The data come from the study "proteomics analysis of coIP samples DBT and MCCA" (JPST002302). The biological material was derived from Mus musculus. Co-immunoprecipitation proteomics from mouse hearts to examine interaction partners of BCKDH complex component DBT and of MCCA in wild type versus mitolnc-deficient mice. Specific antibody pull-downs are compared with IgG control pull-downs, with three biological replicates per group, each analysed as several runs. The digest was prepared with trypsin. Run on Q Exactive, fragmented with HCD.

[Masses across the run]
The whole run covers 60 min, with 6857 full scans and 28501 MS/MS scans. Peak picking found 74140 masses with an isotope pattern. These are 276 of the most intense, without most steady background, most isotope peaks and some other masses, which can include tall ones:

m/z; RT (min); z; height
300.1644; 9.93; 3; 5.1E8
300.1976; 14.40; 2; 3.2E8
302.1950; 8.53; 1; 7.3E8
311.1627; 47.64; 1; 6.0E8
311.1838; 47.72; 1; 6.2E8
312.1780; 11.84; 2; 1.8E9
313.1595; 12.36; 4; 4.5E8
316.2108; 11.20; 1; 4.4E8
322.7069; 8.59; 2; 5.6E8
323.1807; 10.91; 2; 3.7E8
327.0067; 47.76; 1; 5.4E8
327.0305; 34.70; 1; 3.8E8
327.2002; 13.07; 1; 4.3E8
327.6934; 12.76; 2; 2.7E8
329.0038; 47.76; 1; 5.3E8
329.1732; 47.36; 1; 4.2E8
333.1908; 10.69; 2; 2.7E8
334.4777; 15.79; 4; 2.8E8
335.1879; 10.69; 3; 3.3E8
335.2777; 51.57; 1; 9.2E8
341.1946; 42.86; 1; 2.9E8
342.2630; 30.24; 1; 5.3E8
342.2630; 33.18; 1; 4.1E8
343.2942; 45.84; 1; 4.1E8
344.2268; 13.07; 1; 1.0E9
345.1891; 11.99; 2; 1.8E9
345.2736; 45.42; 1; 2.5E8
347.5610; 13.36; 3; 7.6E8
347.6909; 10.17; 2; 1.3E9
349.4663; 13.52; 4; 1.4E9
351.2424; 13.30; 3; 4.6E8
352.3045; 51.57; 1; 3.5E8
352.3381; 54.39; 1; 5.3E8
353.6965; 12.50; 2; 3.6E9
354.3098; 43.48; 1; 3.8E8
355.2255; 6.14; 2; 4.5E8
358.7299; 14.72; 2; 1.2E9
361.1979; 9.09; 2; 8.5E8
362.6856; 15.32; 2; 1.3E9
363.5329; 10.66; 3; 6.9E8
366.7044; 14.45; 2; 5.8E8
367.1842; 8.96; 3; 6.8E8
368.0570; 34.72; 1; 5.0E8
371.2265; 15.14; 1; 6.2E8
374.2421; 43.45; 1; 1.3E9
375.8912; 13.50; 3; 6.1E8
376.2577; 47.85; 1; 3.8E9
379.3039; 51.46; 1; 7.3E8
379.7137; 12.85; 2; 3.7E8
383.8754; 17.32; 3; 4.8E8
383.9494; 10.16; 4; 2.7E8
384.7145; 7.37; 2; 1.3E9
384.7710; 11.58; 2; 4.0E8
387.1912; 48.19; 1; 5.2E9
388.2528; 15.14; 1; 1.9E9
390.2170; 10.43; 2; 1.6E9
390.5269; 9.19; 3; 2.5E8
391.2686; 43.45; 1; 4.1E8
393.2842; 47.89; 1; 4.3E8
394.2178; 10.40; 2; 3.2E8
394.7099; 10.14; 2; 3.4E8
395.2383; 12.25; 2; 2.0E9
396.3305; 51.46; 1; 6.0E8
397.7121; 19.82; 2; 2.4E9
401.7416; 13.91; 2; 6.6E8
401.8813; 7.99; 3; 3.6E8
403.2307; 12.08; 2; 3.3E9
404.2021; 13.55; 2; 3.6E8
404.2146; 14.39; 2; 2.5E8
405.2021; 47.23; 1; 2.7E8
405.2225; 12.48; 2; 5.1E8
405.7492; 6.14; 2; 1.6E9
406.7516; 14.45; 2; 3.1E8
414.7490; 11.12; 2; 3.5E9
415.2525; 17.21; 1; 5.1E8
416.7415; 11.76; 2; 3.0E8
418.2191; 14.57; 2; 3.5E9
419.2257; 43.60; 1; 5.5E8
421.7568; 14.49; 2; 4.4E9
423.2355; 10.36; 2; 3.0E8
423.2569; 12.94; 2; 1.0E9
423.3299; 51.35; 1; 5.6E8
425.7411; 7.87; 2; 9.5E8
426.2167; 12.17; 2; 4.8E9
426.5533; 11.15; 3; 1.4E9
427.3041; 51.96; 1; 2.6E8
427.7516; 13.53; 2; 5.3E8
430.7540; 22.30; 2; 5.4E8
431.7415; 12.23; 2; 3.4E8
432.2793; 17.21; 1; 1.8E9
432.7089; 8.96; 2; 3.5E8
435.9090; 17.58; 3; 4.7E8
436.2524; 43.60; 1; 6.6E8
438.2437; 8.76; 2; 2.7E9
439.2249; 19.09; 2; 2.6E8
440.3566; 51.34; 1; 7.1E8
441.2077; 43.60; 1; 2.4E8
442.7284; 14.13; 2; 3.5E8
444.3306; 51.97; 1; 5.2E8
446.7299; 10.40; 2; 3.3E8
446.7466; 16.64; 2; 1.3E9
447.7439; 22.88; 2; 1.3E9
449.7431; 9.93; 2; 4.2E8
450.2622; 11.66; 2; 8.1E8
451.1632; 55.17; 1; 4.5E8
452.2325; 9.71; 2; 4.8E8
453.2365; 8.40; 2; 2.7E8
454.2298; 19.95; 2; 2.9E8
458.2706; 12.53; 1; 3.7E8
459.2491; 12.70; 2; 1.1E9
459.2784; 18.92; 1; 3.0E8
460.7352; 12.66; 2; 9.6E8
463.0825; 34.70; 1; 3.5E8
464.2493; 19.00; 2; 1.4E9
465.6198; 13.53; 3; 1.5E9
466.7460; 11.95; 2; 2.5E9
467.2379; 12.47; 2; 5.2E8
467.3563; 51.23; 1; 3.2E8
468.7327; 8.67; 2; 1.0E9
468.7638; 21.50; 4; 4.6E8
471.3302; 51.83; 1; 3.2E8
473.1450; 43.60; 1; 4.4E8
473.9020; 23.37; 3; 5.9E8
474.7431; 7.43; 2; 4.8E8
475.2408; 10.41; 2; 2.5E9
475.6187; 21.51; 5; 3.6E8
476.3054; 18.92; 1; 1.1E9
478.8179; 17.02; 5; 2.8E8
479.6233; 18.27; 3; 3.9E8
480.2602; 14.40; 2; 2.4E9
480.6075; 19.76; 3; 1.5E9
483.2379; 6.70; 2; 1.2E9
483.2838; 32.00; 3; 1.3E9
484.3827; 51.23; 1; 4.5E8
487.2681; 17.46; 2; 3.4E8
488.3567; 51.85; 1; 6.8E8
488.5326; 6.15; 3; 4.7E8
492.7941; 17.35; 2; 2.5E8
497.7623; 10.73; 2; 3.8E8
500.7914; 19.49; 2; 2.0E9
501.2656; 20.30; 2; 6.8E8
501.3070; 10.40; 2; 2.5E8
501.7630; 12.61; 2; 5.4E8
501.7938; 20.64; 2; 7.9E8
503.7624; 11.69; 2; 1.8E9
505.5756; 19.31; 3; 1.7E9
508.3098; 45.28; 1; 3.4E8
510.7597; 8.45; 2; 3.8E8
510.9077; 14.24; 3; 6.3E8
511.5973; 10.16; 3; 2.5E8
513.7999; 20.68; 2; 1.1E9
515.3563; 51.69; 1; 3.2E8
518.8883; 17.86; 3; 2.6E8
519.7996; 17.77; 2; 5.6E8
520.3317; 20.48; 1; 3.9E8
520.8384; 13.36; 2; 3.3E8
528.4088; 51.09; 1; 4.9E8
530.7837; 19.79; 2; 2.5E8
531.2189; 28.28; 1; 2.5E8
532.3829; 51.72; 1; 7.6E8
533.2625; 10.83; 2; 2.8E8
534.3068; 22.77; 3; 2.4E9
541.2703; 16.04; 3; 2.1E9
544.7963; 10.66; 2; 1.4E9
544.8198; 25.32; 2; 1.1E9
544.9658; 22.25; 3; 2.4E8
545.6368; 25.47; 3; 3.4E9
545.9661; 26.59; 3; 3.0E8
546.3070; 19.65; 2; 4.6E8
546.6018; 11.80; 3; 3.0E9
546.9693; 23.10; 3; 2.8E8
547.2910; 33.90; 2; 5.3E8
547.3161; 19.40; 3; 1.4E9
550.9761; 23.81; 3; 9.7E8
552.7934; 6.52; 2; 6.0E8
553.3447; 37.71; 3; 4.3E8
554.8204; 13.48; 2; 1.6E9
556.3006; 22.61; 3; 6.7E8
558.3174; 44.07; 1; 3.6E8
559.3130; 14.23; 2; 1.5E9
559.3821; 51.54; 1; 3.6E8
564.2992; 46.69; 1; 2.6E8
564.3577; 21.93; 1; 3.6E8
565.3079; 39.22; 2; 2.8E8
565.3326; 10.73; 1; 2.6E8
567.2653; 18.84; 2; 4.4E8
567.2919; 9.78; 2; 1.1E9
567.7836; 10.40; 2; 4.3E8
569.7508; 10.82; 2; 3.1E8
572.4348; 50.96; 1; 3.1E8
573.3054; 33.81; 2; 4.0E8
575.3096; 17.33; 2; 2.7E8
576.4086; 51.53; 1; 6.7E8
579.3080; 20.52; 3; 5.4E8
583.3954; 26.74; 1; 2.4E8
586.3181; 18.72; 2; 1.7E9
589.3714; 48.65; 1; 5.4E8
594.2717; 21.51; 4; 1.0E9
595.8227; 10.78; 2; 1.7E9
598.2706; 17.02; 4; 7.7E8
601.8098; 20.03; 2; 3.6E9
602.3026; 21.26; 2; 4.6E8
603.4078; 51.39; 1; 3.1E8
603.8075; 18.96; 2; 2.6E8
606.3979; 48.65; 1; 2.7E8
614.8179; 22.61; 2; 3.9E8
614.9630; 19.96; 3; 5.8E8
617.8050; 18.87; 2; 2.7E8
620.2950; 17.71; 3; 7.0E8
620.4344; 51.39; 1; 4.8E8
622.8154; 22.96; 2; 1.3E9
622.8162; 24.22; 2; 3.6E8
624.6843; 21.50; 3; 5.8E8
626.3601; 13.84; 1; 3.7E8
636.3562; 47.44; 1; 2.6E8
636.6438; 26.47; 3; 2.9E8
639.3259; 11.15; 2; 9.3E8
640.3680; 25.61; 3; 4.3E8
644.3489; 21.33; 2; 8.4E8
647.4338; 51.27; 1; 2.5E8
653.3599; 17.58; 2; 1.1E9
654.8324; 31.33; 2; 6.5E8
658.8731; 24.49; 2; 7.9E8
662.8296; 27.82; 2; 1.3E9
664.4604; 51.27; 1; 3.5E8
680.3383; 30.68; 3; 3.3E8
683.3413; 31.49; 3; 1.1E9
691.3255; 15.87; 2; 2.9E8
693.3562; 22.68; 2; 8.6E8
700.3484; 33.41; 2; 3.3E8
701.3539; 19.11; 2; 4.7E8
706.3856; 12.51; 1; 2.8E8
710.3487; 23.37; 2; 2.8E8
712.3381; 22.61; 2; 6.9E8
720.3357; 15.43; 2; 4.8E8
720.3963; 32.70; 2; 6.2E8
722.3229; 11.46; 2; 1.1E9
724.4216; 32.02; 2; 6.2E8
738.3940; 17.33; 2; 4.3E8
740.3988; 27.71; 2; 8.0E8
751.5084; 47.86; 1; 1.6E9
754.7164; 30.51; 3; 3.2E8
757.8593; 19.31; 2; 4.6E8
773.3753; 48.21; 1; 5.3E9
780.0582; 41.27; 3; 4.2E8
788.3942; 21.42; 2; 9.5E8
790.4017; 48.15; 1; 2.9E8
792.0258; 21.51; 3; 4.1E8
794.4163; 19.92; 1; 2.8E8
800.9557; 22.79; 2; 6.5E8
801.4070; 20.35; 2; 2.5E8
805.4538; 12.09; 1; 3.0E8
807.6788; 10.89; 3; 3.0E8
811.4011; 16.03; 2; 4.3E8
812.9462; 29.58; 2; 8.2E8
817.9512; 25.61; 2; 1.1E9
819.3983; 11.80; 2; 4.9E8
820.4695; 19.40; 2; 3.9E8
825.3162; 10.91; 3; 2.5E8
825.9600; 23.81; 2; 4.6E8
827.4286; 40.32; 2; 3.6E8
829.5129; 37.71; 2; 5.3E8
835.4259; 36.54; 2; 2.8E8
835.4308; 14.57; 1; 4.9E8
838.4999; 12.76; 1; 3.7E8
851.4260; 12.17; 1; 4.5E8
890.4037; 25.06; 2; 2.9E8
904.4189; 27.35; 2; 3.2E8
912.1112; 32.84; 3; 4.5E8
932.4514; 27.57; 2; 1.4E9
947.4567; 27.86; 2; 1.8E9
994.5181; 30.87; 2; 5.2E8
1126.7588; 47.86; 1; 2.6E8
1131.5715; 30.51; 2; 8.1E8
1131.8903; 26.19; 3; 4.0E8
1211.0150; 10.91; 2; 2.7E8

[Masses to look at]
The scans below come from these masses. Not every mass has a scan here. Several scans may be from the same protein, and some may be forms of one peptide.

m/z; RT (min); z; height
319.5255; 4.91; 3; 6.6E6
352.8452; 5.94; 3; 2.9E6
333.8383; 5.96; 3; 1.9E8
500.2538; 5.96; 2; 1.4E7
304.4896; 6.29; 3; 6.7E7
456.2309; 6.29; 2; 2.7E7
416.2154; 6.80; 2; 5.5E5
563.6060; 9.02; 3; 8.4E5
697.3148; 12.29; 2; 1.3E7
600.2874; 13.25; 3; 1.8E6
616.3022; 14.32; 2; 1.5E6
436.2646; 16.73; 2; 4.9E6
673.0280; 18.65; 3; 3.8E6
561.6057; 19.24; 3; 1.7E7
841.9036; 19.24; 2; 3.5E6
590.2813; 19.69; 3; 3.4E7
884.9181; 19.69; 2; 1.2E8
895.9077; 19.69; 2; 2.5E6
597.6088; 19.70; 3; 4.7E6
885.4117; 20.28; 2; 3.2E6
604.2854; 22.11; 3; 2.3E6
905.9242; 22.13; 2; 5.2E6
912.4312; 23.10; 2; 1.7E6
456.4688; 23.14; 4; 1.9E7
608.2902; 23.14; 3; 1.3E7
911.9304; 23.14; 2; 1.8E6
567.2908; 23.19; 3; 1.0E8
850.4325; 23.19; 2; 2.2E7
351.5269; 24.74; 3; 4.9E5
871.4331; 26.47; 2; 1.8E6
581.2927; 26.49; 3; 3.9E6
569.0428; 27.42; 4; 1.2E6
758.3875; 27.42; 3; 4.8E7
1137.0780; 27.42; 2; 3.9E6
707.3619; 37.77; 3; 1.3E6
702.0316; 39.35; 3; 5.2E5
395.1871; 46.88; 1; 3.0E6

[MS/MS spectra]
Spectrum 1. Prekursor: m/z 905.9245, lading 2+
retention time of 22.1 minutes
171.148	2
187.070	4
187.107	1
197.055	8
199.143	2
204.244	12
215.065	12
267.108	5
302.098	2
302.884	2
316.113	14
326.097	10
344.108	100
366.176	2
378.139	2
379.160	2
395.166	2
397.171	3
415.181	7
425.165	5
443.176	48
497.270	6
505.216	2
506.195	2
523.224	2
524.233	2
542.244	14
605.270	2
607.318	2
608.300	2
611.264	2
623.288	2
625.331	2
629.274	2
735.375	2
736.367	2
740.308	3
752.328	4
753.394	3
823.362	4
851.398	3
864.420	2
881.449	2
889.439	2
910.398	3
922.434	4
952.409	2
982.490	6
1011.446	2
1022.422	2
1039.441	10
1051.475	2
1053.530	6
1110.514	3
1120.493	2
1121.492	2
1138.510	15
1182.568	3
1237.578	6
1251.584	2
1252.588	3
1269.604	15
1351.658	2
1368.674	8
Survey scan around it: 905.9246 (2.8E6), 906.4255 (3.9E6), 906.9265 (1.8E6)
Top candidate: (ac)-DGEVVSEATQQQHEVL, probable
Annotation:
- 171.148: internal VV-CO
- 187.070: a2+
- 187.107: internal VS
- 197.055: b2-H2O+
- 199.143: internal VV
- 215.065: b2+
- 267.108: internal HE
- 316.113: a3+
- 326.097: b3-H2O+
- 344.108: b3+
- 366.176: internal HEV
- 395.166: internal QHE
- 415.181: a4+
- 425.165: b4-H2O+
- 443.176: b4+
- 497.270: y4+
- 523.224: internal QQHE
- 524.233: b5-H2O+
- 542.244: b5+
- 607.318: y5-H2O+
- 608.300: y5-NH3+
- 611.264: b6-H2O+
- 625.331: y5+
- 629.274: b6+
- 735.375: y6-H2O+
- 736.367: y6-NH3+
- 740.308: b7-H2O+
- 753.394: y6+
- 864.420: y7-NH3+
- 881.449: y7+
- 982.490: y8+
- 1053.530: y9+
- 1182.568: y10+
- 1251.584: y11-H2O+
- 1252.588: y11-NH3+
- 1269.604: y11+
- 1351.658: y12-NH3+
- 1368.674: y12+

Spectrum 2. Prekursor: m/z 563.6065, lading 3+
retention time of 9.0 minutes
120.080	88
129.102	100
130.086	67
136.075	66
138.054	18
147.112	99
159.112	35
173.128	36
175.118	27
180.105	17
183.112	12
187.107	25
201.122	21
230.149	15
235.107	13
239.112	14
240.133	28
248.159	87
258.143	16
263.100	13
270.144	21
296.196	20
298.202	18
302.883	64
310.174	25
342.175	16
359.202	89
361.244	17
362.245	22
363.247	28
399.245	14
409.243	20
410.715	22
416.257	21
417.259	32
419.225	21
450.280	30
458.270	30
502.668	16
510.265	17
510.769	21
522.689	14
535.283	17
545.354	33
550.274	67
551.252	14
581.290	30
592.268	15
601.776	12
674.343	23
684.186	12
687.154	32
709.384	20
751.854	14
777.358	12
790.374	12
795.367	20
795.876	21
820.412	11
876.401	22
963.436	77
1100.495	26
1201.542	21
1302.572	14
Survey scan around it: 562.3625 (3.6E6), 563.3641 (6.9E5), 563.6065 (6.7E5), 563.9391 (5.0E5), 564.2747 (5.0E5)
Top candidate: VSTVTTHSSDSEVPSR, secure
Annotation:
- 159.112: a2+
- 175.118: y1+
- 180.105: y3++
- 187.107: b2+
- 270.144: b3-H2O+
- 342.175: y3-NH3+
- 359.202: y3+
- 458.270: y4+
- 592.268: y11-H2O++
- 674.343: y6+
- 751.854: y14++
- 795.367: y15++
- 795.876: y15++ iso1
- 876.401: y8+
- 963.436: y9+
- 1100.495: y10+
- 1201.542: y11+

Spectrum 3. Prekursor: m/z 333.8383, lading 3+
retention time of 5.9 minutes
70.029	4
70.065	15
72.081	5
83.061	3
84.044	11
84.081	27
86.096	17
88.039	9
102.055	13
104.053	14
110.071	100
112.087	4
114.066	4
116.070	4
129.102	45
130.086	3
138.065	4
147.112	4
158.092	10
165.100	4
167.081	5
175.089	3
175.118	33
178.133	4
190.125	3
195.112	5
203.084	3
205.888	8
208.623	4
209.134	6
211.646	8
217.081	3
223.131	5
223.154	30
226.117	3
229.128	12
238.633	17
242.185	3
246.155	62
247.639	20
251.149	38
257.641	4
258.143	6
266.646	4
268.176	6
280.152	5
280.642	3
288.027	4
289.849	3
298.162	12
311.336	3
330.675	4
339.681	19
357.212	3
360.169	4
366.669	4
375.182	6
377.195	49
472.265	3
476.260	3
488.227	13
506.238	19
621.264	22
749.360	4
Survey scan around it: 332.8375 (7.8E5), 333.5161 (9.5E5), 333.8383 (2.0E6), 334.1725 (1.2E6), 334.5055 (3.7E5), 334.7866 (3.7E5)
Top candidate: HLKDEMAR, secure
Annotation:
- 84.044: immonium E-H2O
- 84.081: immonium K-NH3
- 86.096: immonium L/I
- 88.039: immonium D
- 102.055: immonium E
- 104.053: immonium M
- 110.071: immonium H
- 112.087: immonium R-NH3
- 158.092: y1-NH3+
- 175.089: internal MA-CO
- 175.118: y1+
- 190.125: b3++
- 203.084: internal MA
- 223.154: a2+
- 229.128: y2-NH3+
- 238.633: b4-H2O++
- 242.185: internal LK
- 246.155: y2+
- 247.639: b4++
- 251.149: b2+
- 357.212: internal LKD
- 360.169: y3-NH3+
- 366.669: y6-NH3++
- 375.182: y6++
- 377.195: y3+
- 476.260: b4-H2O+
- 488.227: y4-H2O+
- 506.238: y4+
- 621.264: y5+
- 749.360: y6+

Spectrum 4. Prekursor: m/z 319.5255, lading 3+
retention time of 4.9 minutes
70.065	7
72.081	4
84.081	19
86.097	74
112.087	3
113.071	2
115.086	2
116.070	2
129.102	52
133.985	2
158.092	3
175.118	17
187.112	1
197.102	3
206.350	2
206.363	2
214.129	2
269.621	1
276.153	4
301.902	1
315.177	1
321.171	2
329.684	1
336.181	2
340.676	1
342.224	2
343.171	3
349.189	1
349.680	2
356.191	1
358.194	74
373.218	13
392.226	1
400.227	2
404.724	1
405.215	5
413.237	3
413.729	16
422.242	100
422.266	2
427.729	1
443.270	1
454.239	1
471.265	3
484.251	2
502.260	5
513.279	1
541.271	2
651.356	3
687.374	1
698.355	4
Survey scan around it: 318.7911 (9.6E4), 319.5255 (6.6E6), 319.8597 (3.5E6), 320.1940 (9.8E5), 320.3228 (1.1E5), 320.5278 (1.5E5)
Top candidate: LKGREPTR, secure
Annotation:
- 70.065: immonium P
- 84.081: immonium K-NH3
- 86.097: immonium L/I
- 112.087: immonium R-NH3
- 158.092: y1-NH3+
- 175.118: y1+
- 187.112: y3++
- 214.129: internal GR
- 321.171: y5-NH3++
- 329.684: y5++
- 342.224: internal KGR
- 343.171: internal GRE
- 349.189: y6-H2O++
- 349.680: y6-NH3++
- 356.191: y3-NH3+
- 358.194: y6++
- 373.218: y3+
- 413.237: y7-H2O++
- 413.729: y7-NH3++
- 422.242: y7++
- 471.265: internal KGRE
- 484.251: y4-H2O+
- 502.260: y4+
- 698.355: y6-NH3+

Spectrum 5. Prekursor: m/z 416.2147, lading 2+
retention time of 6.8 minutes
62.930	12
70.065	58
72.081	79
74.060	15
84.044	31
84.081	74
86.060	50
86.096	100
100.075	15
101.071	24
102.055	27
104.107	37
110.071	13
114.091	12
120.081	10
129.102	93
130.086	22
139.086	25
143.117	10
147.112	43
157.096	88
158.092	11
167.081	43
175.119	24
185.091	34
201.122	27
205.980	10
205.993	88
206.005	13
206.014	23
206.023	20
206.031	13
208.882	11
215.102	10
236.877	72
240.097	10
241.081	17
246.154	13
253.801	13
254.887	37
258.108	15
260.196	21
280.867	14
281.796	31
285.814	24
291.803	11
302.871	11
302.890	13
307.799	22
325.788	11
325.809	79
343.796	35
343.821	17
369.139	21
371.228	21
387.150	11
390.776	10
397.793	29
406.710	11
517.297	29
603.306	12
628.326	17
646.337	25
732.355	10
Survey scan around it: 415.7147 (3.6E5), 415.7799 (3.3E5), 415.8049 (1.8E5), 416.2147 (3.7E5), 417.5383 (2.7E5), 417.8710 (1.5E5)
Top candidate: VEEVEAR, uncertain
Annotation:
- 72.081: immonium V
- 84.044: immonium E-H2O
- 102.055: immonium E
- 158.092: y1-NH3+
- 175.119: y1+
- 201.122: a2+
- 246.154: y2+
- 603.306: y5+
- 732.355: y6+

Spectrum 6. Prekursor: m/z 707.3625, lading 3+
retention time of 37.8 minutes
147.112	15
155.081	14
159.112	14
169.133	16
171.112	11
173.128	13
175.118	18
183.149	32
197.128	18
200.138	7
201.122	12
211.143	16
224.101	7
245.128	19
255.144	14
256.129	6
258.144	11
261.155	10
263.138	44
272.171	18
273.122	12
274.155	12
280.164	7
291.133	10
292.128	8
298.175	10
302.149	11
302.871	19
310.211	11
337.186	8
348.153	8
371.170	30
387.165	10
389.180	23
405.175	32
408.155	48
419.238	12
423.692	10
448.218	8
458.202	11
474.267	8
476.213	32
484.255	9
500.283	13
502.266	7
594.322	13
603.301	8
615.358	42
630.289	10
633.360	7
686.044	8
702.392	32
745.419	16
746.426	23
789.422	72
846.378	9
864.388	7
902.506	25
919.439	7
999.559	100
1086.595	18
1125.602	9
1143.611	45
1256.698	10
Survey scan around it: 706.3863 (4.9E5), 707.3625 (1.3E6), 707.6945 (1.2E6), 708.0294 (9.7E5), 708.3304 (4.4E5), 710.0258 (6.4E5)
Top candidate: (ac)-TFGGAPGFSLGSPLSSPVFPR, favoured
Annotation:
- 155.081: internal PG
- 169.133: internal PV-CO
- 171.112: internal LG
- 173.128: internal SL-CO
- 175.118: y1+
- 183.149: internal PL-CO
- 197.128: internal PV
- 201.122: internal SL
- 211.143: internal PL
- 245.128: internal FP
- 255.144: y2-NH3+
- 258.144: internal SLG
- 263.138: a2+
- 272.171: y2+
- 273.122: b2-H2O+
- 280.164: internal SPL-H2O
- 291.133: b2+
- 292.128: internal GFS
- 298.175: internal SPL
- 302.149: internal PGF
- 348.153: b3+
- 387.165: b4-H2O+
- 389.180: internal PGFS
- 405.175: b4+
- 419.238: y3+
- 448.218: a5+
- 458.202: b5-H2O+
- 476.213: b5+
- 500.283: y9++
- 502.266: internal PGFSL
- 615.358: y5+
- 630.289: b7+
- 702.392: y6+
- 789.422: y7+
- 846.378: b9-H2O+
- 864.388: b9+
- 902.506: y8+
- 999.559: y9+
- 1086.595: y10+
- 1125.602: y11-H2O+
- 1143.611: y11+
- 1256.698: y12+

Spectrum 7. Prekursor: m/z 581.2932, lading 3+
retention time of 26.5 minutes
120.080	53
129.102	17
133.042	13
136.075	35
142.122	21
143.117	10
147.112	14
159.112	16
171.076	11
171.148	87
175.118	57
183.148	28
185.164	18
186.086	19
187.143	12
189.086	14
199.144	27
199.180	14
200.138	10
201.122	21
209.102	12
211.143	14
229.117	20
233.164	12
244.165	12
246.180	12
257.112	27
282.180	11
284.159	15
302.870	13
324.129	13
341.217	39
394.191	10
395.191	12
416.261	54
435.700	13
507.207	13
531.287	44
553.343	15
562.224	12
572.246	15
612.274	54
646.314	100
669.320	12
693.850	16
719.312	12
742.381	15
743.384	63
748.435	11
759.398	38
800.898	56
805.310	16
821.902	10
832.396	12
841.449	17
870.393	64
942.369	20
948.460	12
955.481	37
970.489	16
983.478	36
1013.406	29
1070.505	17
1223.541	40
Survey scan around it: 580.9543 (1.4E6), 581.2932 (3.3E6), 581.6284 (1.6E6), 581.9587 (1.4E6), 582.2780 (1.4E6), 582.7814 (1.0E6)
Top candidate: (ac)-VDVERDNLIDDLQR, probable
Annotation:
- 175.118: y1+
- 229.117: a2+
- 257.112: b2+
- 341.217: internal NLI
- 416.261: y3+
- 435.700: b7++
- 531.287: y4+
- 646.314: y5+
- 693.850: y11++
- 743.384: y12++
- 759.398: y6+
- 800.898: y13++
- 870.393: b7+
- 955.481: a8+
- 983.478: b8+

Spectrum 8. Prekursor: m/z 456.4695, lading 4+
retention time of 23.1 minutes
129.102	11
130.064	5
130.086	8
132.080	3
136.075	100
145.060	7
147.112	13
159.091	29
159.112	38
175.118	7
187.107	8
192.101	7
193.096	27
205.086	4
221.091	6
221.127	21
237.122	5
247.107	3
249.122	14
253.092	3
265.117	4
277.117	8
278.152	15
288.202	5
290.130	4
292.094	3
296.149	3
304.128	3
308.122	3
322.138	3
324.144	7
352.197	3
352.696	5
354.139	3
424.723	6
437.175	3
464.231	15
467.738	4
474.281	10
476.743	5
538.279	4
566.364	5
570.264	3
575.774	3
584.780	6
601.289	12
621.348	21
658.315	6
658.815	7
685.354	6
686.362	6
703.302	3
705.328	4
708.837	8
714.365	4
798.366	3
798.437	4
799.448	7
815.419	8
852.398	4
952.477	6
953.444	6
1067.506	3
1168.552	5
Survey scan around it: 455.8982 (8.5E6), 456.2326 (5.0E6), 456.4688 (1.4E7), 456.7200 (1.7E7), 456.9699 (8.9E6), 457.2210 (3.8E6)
Top candidate: VSGYTFTDHTIHWMK, secure
Annotation:
- 129.102: y1-H2O+
- 130.086: y1-NH3+
- 136.075: immonium Y
- 145.060: internal SG
- 147.112: y1+
- 159.091: immonium W
- 159.112: a2+
- 187.107: b2+
- 193.096: internal GY-CO
- 221.091: internal GY
- 221.127: internal TF-CO
- 237.122: internal YT-CO
- 247.107: internal YT-H2O
- 249.122: internal TF
- 253.092: internal DH
- 265.117: internal YT
- 278.152: y2+
- 296.149: internal HW-CO
- 304.128: internal GYT-H2O
- 308.122: internal SGY
- 322.138: internal GYT
- 324.144: internal HW
- 352.197: internal HTI
- 354.139: internal TDH
- 464.231: y3+
- 467.738: y7-H2O++
- 476.743: y7++
- 538.279: internal TIHW
- 575.774: y9-H2O++
- 584.780: y9++
- 601.289: y4+
- 658.315: y10++
- 658.815: y10++ iso1
- 708.837: y11++
- 815.419: y6+
- 952.477: y7+
- 1067.506: y8+
- 1168.552: y9+

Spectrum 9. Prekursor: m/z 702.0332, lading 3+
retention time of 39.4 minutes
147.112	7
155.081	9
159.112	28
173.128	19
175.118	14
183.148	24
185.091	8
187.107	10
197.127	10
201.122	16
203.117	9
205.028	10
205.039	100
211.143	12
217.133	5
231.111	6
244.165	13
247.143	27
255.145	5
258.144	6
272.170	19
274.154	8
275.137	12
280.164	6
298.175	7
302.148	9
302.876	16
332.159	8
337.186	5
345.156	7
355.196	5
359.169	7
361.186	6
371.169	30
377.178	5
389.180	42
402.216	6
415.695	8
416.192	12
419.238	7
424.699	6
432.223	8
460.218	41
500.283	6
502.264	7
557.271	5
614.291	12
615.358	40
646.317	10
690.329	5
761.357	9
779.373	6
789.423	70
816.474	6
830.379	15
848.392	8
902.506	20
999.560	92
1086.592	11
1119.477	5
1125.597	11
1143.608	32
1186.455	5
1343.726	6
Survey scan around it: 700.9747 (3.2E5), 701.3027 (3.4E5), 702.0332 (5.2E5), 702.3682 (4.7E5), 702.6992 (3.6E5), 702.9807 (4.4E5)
Top candidate: (+26)-TFGGAPGFSLGSPLSSPVFPR, probable
Annotation:
- 155.081: internal PG
- 173.128: internal SL-CO
- 175.118: y1+
- 183.148: internal PL-CO
- 185.091: internal SP
- 197.127: internal PV
- 201.122: internal SL
- 211.143: internal PL
- 247.143: a2+
- 255.145: y2-NH3+
- 258.144: internal SLG
- 272.170: y2+
- 275.137: b2+
- 280.164: internal SPL-H2O
- 298.175: internal SPL
- 302.148: internal PGF
- 332.159: b3+
- 355.196: internal LGSP
- 361.186: a4+
- 371.169: b4-H2O+
- 389.180: b4+
- 402.216: y3-NH3+
- 419.238: y3+
- 432.223: a5+
- 460.218: b5+
- 500.283: y9++
- 502.264: internal PGFSL
- 557.271: b6+
- 614.291: b7+
- 615.358: y5+
- 761.357: b8+
- 789.423: y7+
- 830.379: b9-H2O+
- 848.392: b9+
- 902.506: y8+
- 999.560: y9+
- 1086.592: y10+
- 1125.597: y11-H2O+
- 1143.608: y11+
- 1343.726: y13+

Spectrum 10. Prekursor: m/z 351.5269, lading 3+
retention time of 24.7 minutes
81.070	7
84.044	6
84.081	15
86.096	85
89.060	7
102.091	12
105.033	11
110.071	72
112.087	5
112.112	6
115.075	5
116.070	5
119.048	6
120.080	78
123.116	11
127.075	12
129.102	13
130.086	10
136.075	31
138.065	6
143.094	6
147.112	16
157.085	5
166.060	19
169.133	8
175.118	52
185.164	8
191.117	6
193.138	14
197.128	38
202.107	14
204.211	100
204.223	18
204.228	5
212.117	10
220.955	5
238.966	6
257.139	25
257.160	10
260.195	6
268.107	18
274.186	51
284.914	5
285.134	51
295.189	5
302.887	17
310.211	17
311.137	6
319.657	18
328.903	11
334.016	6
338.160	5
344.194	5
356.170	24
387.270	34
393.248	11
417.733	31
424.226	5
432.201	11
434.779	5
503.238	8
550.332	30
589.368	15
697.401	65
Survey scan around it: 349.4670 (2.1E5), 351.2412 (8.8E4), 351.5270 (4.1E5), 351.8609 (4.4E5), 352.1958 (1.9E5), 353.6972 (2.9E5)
Top candidate: AFHFYLVR, secure
Annotation:
- 86.096: immonium L/I
- 110.071: immonium H
- 112.087: immonium R-NH3
- 120.080: immonium F
- 136.075: immonium Y
- 175.118: y1+
- 191.117: a2+
- 257.139: internal FH-CO
- 257.160: y2-NH3+
- 274.186: y2+
- 285.134: internal FH
- 311.137: internal FY
- 338.160: b3-H2O+
- 356.170: b3+
- 387.270: y3+
- 417.733: y6++
- 432.201: internal FHF
- 503.238: b4+
- 550.332: y4+
- 697.401: y5+

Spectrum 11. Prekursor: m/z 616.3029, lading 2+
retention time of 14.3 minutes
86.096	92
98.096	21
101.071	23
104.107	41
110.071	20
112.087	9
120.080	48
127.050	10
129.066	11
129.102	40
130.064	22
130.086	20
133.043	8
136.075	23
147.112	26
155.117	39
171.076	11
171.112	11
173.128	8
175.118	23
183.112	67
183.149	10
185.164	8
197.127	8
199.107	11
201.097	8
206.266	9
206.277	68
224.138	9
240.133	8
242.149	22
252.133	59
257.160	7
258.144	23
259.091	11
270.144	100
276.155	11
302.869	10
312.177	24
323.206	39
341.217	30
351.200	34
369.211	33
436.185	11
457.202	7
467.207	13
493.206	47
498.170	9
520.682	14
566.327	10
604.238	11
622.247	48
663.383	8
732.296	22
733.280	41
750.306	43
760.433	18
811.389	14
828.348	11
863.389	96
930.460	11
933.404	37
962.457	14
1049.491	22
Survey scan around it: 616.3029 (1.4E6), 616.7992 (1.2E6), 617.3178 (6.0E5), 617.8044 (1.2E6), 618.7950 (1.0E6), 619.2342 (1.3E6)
Top candidate: (+26)-VGSVLQEGC(cam)EK, probable
Annotation:
- 86.096: immonium L/I
- 98.096: a1+
- 101.071: immonium Q
- 129.102: y1-H2O+
- 130.086: y1-NH3+
- 133.043: immonium C(cam)
- 147.112: y1+
- 155.117: a2+
- 183.112: b2+
- 242.149: a3+
- 252.133: b3-H2O+
- 258.144: y2-H2O+
- 270.144: b3+
- 276.155: y2+
- 341.217: a4+
- 351.200: b4-H2O+
- 369.211: b4+
- 436.185: y3+
- 493.206: y4+
- 604.238: y5-H2O+
- 622.247: y5+
- 732.296: y6-H2O+
- 733.280: y6-NH3+
- 750.306: y6+
- 863.389: y7+
- 962.457: y8+
- 1049.491: y9+

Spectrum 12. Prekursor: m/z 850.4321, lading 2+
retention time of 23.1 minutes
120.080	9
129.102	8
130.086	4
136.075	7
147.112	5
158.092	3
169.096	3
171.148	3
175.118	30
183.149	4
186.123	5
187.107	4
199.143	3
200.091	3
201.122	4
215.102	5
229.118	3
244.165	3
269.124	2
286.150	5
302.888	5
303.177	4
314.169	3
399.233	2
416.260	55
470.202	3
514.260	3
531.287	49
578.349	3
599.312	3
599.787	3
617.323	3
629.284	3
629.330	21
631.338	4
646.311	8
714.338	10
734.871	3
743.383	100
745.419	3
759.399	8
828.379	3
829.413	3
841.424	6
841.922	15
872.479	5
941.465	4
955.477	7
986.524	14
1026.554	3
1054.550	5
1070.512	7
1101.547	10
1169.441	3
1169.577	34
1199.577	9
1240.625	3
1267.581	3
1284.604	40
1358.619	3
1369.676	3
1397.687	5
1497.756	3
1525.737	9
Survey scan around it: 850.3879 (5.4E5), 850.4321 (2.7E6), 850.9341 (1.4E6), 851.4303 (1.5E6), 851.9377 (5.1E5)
Against scan 7, the neutral mass is about 42.01 Da lighter. Shared peaks include that scan's y1+, y3+, y4+, y5+, y6+ and y12++. Moved by the same mass: scan 7's b2+ to 215.102, b7+ to 828.379, b8+ to 941.465.
Top candidate: VDVERDNLIDDLQR, secure
Annotation:
- 158.092: y1-NH3+
- 175.118: y1+
- 187.107: a2+
- 201.122: internal VE-CO
- 215.102: b2+
- 229.118: internal VE
- 286.150: y2-NH3+
- 303.177: y2+
- 314.169: b3+
- 399.233: y3-NH3+
- 416.260: y3+
- 514.260: y4-NH3+
- 531.287: y4+
- 599.312: b5+
- 629.284: y5-NH3+
- 629.330: y10++
- 646.311: y5+
- 714.338: b6+
- 734.871: y12-NH3++
- 743.383: y12++
- 759.399: y6+
- 828.379: b7+
- 841.424: prec-H2O++
- 841.922: prec-NH3++
- 872.479: y7+
- 941.465: b8+
- 986.524: y8+
- 1026.554: a9+
- 1054.550: b9+
- 1101.547: y9+
- 1169.577: b10+
- 1240.625: y10-NH3+
- 1267.581: b11-NH3+
- 1284.604: b11+
- 1369.676: y11-NH3+
- 1397.687: b12+
- 1497.756: a13+
- 1525.737: b13+

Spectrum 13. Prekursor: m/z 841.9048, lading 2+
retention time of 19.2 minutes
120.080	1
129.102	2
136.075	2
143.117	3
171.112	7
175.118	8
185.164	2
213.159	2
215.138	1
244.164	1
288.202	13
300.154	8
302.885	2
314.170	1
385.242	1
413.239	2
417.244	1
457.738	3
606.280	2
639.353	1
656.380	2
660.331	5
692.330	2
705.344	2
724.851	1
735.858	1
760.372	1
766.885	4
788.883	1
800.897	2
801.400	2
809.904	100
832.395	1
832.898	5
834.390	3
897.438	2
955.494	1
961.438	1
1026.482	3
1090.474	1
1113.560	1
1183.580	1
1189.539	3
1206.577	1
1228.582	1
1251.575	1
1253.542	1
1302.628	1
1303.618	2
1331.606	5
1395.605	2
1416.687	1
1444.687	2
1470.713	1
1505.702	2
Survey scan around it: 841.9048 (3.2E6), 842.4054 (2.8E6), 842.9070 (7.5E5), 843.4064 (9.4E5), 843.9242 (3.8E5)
Top candidate: VAELYEEEM(ox)RELR, secure
Annotation:
- 136.075: immonium Y
- 143.117: a2+
- 171.112: b2+
- 175.118: y1+
- 288.202: y2+
- 300.154: b3+
- 314.170: internal AEL
- 385.242: a4+
- 413.239: b4+
- 417.244: y3+
- 656.380: y5-CH4SO+
- 660.331: y10-CH4SO++
- 692.330: y10++
- 705.344: b6+
- 809.904: prec-CH4SO++
- 832.395: y6-NH3+
- 832.898: prec-H2O++
- 834.390: b7+
- 961.438: y7-NH3+
- 1090.474: y8-NH3+
- 1206.577: y9-CH4SO+
- 1253.542: y9-NH3+
- 1331.606: b11-CH4SO+
- 1395.605: b11+
- 1444.687: b12-CH4SO+

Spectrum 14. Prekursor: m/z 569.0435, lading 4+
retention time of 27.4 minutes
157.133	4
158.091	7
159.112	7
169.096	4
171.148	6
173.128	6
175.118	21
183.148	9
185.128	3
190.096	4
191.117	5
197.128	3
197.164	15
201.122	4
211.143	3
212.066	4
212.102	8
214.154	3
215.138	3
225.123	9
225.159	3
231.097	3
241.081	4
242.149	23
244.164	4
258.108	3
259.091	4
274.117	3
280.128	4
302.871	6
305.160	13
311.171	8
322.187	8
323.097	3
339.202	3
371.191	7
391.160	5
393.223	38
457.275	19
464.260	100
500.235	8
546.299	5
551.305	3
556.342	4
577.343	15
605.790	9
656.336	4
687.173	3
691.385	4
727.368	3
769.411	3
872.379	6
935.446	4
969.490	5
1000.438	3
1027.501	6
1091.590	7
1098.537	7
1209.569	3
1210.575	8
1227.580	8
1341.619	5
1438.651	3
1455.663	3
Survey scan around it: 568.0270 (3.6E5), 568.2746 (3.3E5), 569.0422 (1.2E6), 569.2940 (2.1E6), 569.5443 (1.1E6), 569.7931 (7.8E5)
Top candidate: LQEEIQLREEAENNLAAFR, secure
Annotation:
- 157.133: internal LA-CO
- 158.091: y1-NH3+
- 175.118: y1+
- 185.128: internal LA
- 214.154: a2+
- 225.123: b2-NH3+
- 231.097: internal EE-CO
- 241.081: internal EE-H2O
- 242.149: b2+
- 258.108: internal QE
- 259.091: internal EE
- 305.160: y2-NH3+
- 322.187: y2+
- 371.191: b3+
- 393.223: y3+
- 464.260: y4+
- 500.235: b4+
- 577.343: y5+
- 691.385: y6+

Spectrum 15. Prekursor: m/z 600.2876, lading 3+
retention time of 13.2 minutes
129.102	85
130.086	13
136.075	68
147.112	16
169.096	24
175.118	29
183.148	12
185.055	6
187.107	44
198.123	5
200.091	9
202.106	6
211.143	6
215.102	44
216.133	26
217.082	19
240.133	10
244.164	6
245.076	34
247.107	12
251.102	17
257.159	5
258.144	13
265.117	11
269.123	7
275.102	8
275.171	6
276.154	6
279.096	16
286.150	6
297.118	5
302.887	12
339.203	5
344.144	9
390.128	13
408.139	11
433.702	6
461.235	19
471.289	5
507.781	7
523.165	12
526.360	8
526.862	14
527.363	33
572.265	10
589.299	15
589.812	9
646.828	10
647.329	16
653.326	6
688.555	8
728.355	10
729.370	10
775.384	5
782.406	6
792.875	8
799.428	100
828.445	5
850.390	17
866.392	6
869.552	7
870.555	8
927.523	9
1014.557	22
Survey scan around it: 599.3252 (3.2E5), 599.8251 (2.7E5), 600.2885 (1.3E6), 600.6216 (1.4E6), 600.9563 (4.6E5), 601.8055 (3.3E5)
Top candidate: VDEYDYSKPIQGQ(deam)QK, probable or VDEYDYSKPIQGQQ(deam)K, outside chance
The doubt is over which residue is modified.
Annotation for the first candidate:
- 129.102: y1-H2O+
- 130.086: y1-NH3+
- 136.075: immonium Y
- 147.112: y1+
- 183.148: internal PI-CO
- 187.107: a2+
- 198.123: internal SK-H2O
- 211.143: internal PI
- 215.102: b2+
- 216.133: internal SK
- 217.082: internal DE-CO
- 245.076: internal DE
- 251.102: internal YS
- 257.159: y2-H2O+
- 258.144: y2-NH3+
- 275.171: y2+
- 279.096: internal YD
- 339.203: internal PIQ
- 344.144: b3+
- 390.128: internal DEY-H2O
- 408.139: internal DEY
- 461.235: y4+
- 507.781: y9++
- 523.165: internal DEYD
- 572.265: y5-NH3+
- 646.828: y11++
- 647.329: y11++ iso1
- 653.326: internal PIQGQ(deam)Q
- 728.355: y12++
- 782.406: y7-NH3+
- 792.875: y13++
- 799.428: y7+
- 850.390: y14++
- 927.523: y8+
- 1014.557: y9+

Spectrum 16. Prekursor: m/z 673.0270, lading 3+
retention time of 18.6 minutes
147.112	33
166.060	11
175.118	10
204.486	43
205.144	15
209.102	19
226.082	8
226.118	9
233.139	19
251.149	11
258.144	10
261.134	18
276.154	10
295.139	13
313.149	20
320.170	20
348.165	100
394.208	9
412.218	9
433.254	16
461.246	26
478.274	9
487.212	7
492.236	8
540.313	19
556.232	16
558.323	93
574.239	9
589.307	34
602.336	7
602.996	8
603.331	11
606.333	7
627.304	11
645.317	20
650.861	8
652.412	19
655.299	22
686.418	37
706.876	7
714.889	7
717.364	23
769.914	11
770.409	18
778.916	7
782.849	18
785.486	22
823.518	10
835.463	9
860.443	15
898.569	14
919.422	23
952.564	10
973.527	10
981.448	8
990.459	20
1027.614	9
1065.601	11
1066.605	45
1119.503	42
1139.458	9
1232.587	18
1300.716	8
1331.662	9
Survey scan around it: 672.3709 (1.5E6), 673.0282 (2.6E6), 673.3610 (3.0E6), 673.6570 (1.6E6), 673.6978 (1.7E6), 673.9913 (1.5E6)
Top candidate: EVQLQESGPELVKPGASVK, carrying a sodium ion in place of a proton (+21.982 Da) at an undetermined site, uncertain
Annotation:
- 147.112: y1+
- 226.118: internal PGA
- 258.144: internal ASV
- 313.149: internal PGAS
- 412.218: internal PGASV
- 492.236: b4+
- 540.313: y6-H2O+
- 558.323: y6+
- 686.418: y7+
- 785.486: y8+
- 898.569: y9+
- 990.459: b9+
- 1027.614: y10+
- 1119.503: b10+
- 1232.587: b11+
- 1331.662: b12+

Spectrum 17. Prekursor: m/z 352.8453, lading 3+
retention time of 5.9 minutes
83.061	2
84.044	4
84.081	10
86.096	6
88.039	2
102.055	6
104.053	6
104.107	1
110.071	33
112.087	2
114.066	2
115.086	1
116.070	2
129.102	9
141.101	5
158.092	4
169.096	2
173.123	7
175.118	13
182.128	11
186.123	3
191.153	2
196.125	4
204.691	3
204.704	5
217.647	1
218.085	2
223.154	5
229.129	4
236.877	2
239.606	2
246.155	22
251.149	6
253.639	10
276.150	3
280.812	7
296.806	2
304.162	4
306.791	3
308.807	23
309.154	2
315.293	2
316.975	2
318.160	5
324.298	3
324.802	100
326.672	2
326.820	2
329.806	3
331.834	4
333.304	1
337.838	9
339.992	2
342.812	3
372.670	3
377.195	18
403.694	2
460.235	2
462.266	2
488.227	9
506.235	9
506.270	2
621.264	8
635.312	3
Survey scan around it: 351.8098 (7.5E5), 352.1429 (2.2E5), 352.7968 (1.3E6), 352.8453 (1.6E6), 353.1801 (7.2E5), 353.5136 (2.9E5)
Compared with scan 3, the neutral mass is about 57.02 Da heavier. Shared peaks include scan 3's b2+, y1+, y2+, y3+, y4+ and y5+. Moved by the same mass, divided by the ion's charge: scan 3's b4++ to 276.150, y6++ to 403.694.
Top candidate: HLK(cam)DEMAR, favoured
Annotation:
- 84.044: immonium E-H2O
- 86.096: immonium L/I
- 88.039: immonium D
- 102.055: immonium E
- 104.053: immonium M
- 110.071: immonium H
- 112.087: immonium R-NH3
- 158.092: y1-NH3+
- 175.118: y1+
- 223.154: a2+
- 229.129: y2-NH3+
- 246.155: y2+
- 251.149: b2+
- 276.150: b4++
- 377.195: y3+
- 403.694: y6++
- 460.235: y7++
- 488.227: y4-H2O+
- 506.235: y4+
- 621.264: y5+

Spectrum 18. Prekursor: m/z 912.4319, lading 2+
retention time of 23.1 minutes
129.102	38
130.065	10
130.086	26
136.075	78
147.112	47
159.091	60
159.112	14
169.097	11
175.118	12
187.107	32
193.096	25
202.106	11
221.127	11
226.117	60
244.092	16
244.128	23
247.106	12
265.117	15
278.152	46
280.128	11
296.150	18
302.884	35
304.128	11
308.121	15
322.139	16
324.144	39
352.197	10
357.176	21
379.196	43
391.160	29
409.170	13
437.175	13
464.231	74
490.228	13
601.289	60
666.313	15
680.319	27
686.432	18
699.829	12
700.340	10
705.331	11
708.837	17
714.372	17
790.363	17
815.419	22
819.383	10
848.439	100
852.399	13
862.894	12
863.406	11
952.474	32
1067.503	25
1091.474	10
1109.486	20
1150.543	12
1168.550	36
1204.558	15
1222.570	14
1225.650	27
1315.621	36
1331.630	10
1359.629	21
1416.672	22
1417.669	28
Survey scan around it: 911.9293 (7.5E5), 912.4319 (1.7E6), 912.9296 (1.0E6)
Top candidate: VSGYTFTDHTIHWMK at M+1, secure
Annotation:
- 129.102: y1-H2O+
- 130.086: y1-NH3+
- 136.075: immonium Y
- 147.112: y1+
- 159.091: immonium W
- 159.112: a2+
- 169.097: b2-H2O+
- 187.107: b2+
- 226.117: b3-H2O+
- 244.128: b3+
- 247.106: internal YT-H2O
- 265.117: internal YT
- 278.152: y2+
- 296.150: internal HW-CO
- 304.128: internal GYT-H2O
- 308.121: internal SGY
- 322.139: internal GYT
- 324.144: internal HW
- 352.197: internal HTI
- 409.170: internal SGYT
- 464.231: y3+
- 490.228: b5-H2O+
- 601.289: y4+
- 680.319: b12++
- 699.829: y11-H2O++
- 708.837: y11++
- 714.372: y5+
- 790.363: y12++
- 815.419: y6+
- 952.474: y7+
- 1067.503: y8+
- 1091.474: b10-H2O+
- 1109.486: b10+
- 1150.543: y9-H2O+
- 1168.550: y9+
- 1204.558: b11-H2O+
- 1222.570: b11+
- 1315.621: y10+
- 1331.630: a12+
- 1359.629: b12+
- 1416.672: y11+
- 1417.669: y11+ iso1

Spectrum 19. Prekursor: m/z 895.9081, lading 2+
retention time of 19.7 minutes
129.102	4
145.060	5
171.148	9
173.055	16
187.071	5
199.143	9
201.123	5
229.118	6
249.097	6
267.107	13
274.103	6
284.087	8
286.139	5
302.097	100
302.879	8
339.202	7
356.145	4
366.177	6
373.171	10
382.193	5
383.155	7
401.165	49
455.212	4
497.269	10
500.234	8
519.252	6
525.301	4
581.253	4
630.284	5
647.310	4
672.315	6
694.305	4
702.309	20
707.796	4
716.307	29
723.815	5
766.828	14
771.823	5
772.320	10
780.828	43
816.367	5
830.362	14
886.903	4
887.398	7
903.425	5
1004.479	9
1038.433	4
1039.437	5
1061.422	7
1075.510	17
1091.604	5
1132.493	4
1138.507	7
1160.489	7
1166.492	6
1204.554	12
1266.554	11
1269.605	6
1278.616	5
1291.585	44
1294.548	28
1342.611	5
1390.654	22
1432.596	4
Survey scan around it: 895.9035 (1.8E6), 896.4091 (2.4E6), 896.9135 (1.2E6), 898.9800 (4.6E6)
Top candidate: DGEVVSEATQQQHEVL, carrying a sodium ion in place of a proton (+21.982 Da) at an undetermined site, probable
Annotation:
- 145.060: a2+
- 171.148: internal VV-CO
- 173.055: b2+
- 187.071: internal GE
- 199.143: internal VV
- 201.123: internal EV-CO
- 229.118: internal EV
- 274.103: a3+
- 284.087: b3-H2O+
- 286.139: internal GEV
- 302.097: b3+
- 373.171: a4+
- 382.193: y3+
- 383.155: b4-H2O+
- 401.165: b4+
- 500.234: b5+
- 519.252: y4+
- 630.284: y5-NH3+
- 647.310: y5+
- 716.307: b7+
- 771.823: b14-H2O++
- 772.320: b14-NH3++
- 780.828: b14++
- 830.362: b15++
- 886.903: prec-H2O++
- 887.398: prec-NH3++
- 903.425: y7+
- 1004.479: y8+
- 1075.510: y9+
- 1204.554: y10+
- 1291.585: y11+
- 1390.654: y12+

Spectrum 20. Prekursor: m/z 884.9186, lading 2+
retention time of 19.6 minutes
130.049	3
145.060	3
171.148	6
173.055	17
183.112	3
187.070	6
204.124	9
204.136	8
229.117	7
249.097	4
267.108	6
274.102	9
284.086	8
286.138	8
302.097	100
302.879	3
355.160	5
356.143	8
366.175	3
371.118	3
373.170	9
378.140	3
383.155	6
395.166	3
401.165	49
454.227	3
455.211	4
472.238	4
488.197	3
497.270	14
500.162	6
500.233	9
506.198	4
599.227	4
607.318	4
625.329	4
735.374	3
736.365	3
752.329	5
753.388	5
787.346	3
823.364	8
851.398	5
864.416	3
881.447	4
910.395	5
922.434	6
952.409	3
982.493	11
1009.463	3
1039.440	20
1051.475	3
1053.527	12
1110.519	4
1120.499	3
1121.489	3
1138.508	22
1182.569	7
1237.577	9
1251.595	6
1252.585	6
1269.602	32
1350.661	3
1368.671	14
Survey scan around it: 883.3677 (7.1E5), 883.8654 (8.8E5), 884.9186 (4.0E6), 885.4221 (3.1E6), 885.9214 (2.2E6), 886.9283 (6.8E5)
Relative to scan 19, the neutral mass is about 21.98 Da lighter. Shared peaks include that scan's b2+, b3+, b4+ and b5+. Shifted by that mass: that scan's y4+ to 497.270, y5+ to 625.329, y7+ to 881.447, y8+ to 982.493, y9+ to 1053.527.
Top candidate: DGEVVSEATQQQHEVL, secure
Annotation:
- 145.060: a2+
- 173.055: b2+
- 187.070: internal GE
- 229.117: internal EV
- 249.097: internal HE-H2O
- 267.108: internal HE
- 274.102: a3+
- 284.086: b3-H2O+
- 286.138: internal GEV
- 302.097: b3+
- 366.175: internal HEV
- 373.170: a4+
- 383.155: b4-H2O+
- 395.166: internal QHE
- 401.165: b4+
- 472.238: a5+
- 497.270: y4+
- 500.233: b5+
- 607.318: y5-H2O+
- 625.329: y5+
- 735.374: y6-H2O+
- 736.365: y6-NH3+
- 753.388: y6+
- 787.346: b8+
- 864.416: y7-NH3+
- 881.447: y7+
- 982.493: y8+
- 1053.527: y9+
- 1182.569: y10+
- 1251.595: y11-H2O+
- 1252.585: y11-NH3+
- 1269.602: y11+
- 1350.661: y12-H2O+
- 1368.671: y12+

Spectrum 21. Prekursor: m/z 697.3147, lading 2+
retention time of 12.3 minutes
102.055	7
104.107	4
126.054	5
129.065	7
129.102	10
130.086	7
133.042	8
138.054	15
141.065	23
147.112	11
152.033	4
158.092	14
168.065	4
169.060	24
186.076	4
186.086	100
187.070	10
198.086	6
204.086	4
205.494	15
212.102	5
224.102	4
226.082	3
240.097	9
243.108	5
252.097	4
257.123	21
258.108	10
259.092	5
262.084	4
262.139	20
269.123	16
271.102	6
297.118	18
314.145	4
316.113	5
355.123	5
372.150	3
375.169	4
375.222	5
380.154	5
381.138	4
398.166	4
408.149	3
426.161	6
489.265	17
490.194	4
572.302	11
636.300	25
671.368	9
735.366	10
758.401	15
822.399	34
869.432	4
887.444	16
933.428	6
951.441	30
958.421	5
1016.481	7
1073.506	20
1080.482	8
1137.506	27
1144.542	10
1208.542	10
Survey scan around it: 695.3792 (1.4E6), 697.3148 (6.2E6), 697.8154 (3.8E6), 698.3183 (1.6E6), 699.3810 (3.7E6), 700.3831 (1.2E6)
Top candidate: ANAGEESVM(ox)NLDK, secure
Annotation:
- 102.055: immonium E
- 129.065: internal AG
- 129.102: y1-H2O+
- 130.086: y1-NH3+
- 147.112: y1+
- 158.092: a2+
- 169.060: b2-NH3+
- 186.086: b2+
- 187.070: internal GE
- 240.097: b3-NH3+
- 243.108: internal NAG
- 257.123: b3+
- 258.108: internal AGE
- 259.092: internal EE
- 262.084: internal M(ox)N
- 262.139: y2+
- 297.118: b4-NH3+
- 314.145: b4+
- 316.113: internal GEE
- 372.150: internal NAGE
- 375.169: internal M(ox)NL
- 375.222: y3+
- 426.161: b5-NH3+
- 489.265: y4+
- 490.194: internal M(ox)NLD
- 572.302: y5-CH4SO+
- 636.300: y5+
- 671.368: y6-CH4SO+
- 735.366: y6+
- 758.401: y7-CH4SO+
- 822.399: y7+
- 887.444: y8-CH4SO+
- 933.428: y8-H2O+
- 951.441: y8+
- 1016.481: y9-CH4SO+
- 1073.506: y10-CH4SO+
- 1080.482: y9+
- 1137.506: y10+
- 1144.542: y11-CH4SO+
- 1208.542: y11+

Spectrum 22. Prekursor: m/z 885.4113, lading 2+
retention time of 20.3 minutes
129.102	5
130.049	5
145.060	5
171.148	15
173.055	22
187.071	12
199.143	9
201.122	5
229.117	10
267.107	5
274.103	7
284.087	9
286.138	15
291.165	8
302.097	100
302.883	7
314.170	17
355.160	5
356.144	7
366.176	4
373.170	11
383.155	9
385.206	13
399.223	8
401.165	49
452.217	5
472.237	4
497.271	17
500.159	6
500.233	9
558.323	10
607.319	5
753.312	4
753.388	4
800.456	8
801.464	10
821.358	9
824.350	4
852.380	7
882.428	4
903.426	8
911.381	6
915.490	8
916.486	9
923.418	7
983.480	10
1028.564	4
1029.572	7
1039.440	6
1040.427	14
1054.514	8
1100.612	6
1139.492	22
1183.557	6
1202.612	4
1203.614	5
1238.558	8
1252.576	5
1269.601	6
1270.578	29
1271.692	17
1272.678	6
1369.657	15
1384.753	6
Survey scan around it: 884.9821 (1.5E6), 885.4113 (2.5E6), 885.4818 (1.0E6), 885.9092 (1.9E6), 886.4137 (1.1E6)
Relative to scan 20, the neutral mass is about 0.99 Da heavier. Shared peaks include that scan's b2+, b3+, b4+, b5+, y4+ and y6+. Moved by the same mass: that scan's y7+ to 882.428, y8+ to 983.480, y9+ to 1054.514, y10+ to 1183.557, y11+ to 1270.578.
Top candidate: DGEVVSEATQ(deam)QQHEVL, probable
Annotation:
- 145.060: a2+
- 171.148: internal VV-CO
- 173.055: b2+
- 187.071: internal GE
- 199.143: internal VV
- 201.122: internal EV-CO
- 229.117: internal EV
- 267.107: internal HE
- 274.103: a3+
- 284.087: b3-H2O+
- 286.138: internal GEV
- 302.097: b3+
- 366.176: internal HEV
- 373.170: a4+
- 383.155: b4-H2O+
- 385.206: internal GEVV
- 401.165: b4+
- 472.237: a5+
- 497.271: y4+
- 500.233: b5+
- 607.319: y5-H2O+
- 753.388: y6+
- 882.428: y7+
- 983.480: y8+
- 1054.514: y9+
- 1183.557: y10+
- 1252.576: y11-H2O+
- 1270.578: y11+
- 1369.657: y12+

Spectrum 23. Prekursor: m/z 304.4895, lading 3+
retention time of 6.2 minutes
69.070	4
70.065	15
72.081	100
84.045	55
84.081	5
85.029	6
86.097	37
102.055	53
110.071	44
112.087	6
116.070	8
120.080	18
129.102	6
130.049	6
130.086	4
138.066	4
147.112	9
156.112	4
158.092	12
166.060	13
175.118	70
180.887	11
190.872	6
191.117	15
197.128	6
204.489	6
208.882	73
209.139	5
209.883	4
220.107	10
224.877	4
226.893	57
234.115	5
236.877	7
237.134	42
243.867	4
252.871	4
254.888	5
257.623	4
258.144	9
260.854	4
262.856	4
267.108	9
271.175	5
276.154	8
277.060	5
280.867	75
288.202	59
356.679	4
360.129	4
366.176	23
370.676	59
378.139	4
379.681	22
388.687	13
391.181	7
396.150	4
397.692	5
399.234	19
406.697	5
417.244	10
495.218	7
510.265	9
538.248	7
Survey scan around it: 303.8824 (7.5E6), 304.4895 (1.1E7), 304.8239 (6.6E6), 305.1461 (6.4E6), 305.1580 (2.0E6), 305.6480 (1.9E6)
Top candidate: VHEEEIR, secure
Annotation:
- 72.081: immonium V
- 84.045: immonium E-H2O
- 86.097: immonium L/I
- 102.055: immonium E
- 110.071: immonium H
- 112.087: immonium R-NH3
- 158.092: y1-NH3+
- 175.118: y1+
- 209.139: a2+
- 237.134: b2+
- 271.175: y2-NH3+
- 288.202: y2+
- 366.176: b3+
- 378.139: internal HEE-H2O
- 396.150: internal HEE
- 397.692: y6-H2O++
- 399.234: y3-H2O+
- 406.697: y6++
- 417.244: y3+
- 495.218: b4+

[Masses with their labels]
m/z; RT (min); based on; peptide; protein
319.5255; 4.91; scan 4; LKGREPTR; Des
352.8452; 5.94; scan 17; HLK(cam)DEMAR (uncertain); Des, if the peptide is right
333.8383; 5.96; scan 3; HLKDEMAR; Des
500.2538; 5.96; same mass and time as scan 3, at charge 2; HLKDEMAR; Des
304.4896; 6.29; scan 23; VHEEEIR; Des
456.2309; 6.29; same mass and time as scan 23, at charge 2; VHEEEIR; Des
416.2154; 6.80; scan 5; VEEVEAR (uncertain); Prkaa2, if the peptide is right
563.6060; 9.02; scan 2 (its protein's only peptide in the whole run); VSTVTTHSSDSEVPSR; Clu (rests on one peptide)
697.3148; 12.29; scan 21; ANAGEESVM(ox)NLDK; Sdha
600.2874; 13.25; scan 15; VDEYDYSKPIQGQ(deam)QK (site uncertain); Sdha
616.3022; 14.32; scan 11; (+26)-VGSVLQEGC(cam)EK; Sdha
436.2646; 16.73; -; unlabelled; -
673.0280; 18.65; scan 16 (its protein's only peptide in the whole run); EVQLQESGPELVKPGASVK with a sodium ion in place of a proton (+21.982 Da) (unlocalised) (only a guess); a variant or close relative of Ighv1-23, if the peptide is right (rests on one peptide)
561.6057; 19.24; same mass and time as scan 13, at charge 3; VAELYEEEM(ox)RELR; Des
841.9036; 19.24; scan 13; VAELYEEEM(ox)RELR; Des
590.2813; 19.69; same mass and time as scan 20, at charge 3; DGEVVSEATQQQHEVL; Des
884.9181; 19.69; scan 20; DGEVVSEATQQQHEVL; Des
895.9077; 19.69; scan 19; DGEVVSEATQQQHEVL, carrying a sodium ion in place of a proton (+21.982 Da) at an undetermined site; Des
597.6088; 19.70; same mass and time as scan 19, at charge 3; DGEVVSEATQQQHEVL with a sodium ion in place of a proton (+21.982 Da); the site is not settled; Des
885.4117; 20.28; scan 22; DGEVVSEATQ(deam)QQHEVL; Des
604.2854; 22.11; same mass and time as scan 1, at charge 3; (ac)-DGEVVSEATQQQHEVL; Des
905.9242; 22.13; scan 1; (ac)-DGEVVSEATQQQHEVL; Des
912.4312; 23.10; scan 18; VSGYTFTDHTIHWMK at M+1; Ighv1-78
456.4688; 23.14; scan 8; VSGYTFTDHTIHWMK; Ighv1-78
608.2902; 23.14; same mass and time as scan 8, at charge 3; VSGYTFTDHTIHWMK; Ighv1-78
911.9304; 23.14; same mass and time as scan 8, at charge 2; VSGYTFTDHTIHWMK; Ighv1-78
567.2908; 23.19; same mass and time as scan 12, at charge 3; VDVERDNLIDDLQR; Des
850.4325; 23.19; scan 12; VDVERDNLIDDLQR; Des
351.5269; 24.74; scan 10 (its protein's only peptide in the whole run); AFHFYLVR; Art3 (rests on one peptide)
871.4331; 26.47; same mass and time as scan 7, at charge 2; (ac)-VDVERDNLIDDLQR; Des
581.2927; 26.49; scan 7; (ac)-VDVERDNLIDDLQR; Des
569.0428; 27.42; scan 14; LQEEIQLREEAENNLAAFR; Des
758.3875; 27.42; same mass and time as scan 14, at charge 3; LQEEIQLREEAENNLAAFR; Des
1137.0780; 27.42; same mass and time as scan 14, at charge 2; LQEEIQLREEAENNLAAFR; Des
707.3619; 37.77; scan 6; (ac)-TFGGAPGFSLGSPLSSPVFPR (uncertain); Des, if the peptide is right
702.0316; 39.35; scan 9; (+26)-TFGGAPGFSLGSPLSSPVFPR; Des
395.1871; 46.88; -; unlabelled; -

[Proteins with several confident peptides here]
- Scans 1, 3, 4, 7, 9, 12, 13, 14, 19, 20, 22 and 23: 8 peptides of Desmin (Des, P31001). These scans cover residues 17-37, 142-162, 175-188, 193-211, 241-247, 375-382 and 454-469 of its 469 residues. Scans 6 and 17 may belong here too.
- Scans 11, 15 and 21: 3 peptides of Succinate dehydrogenase [ubiquinone] flavoprotein subunit, mitochondrial (Sdha, Q8K2B3). These scans cover residues 486-498, 528-538 and 601-615 of its 664 residues.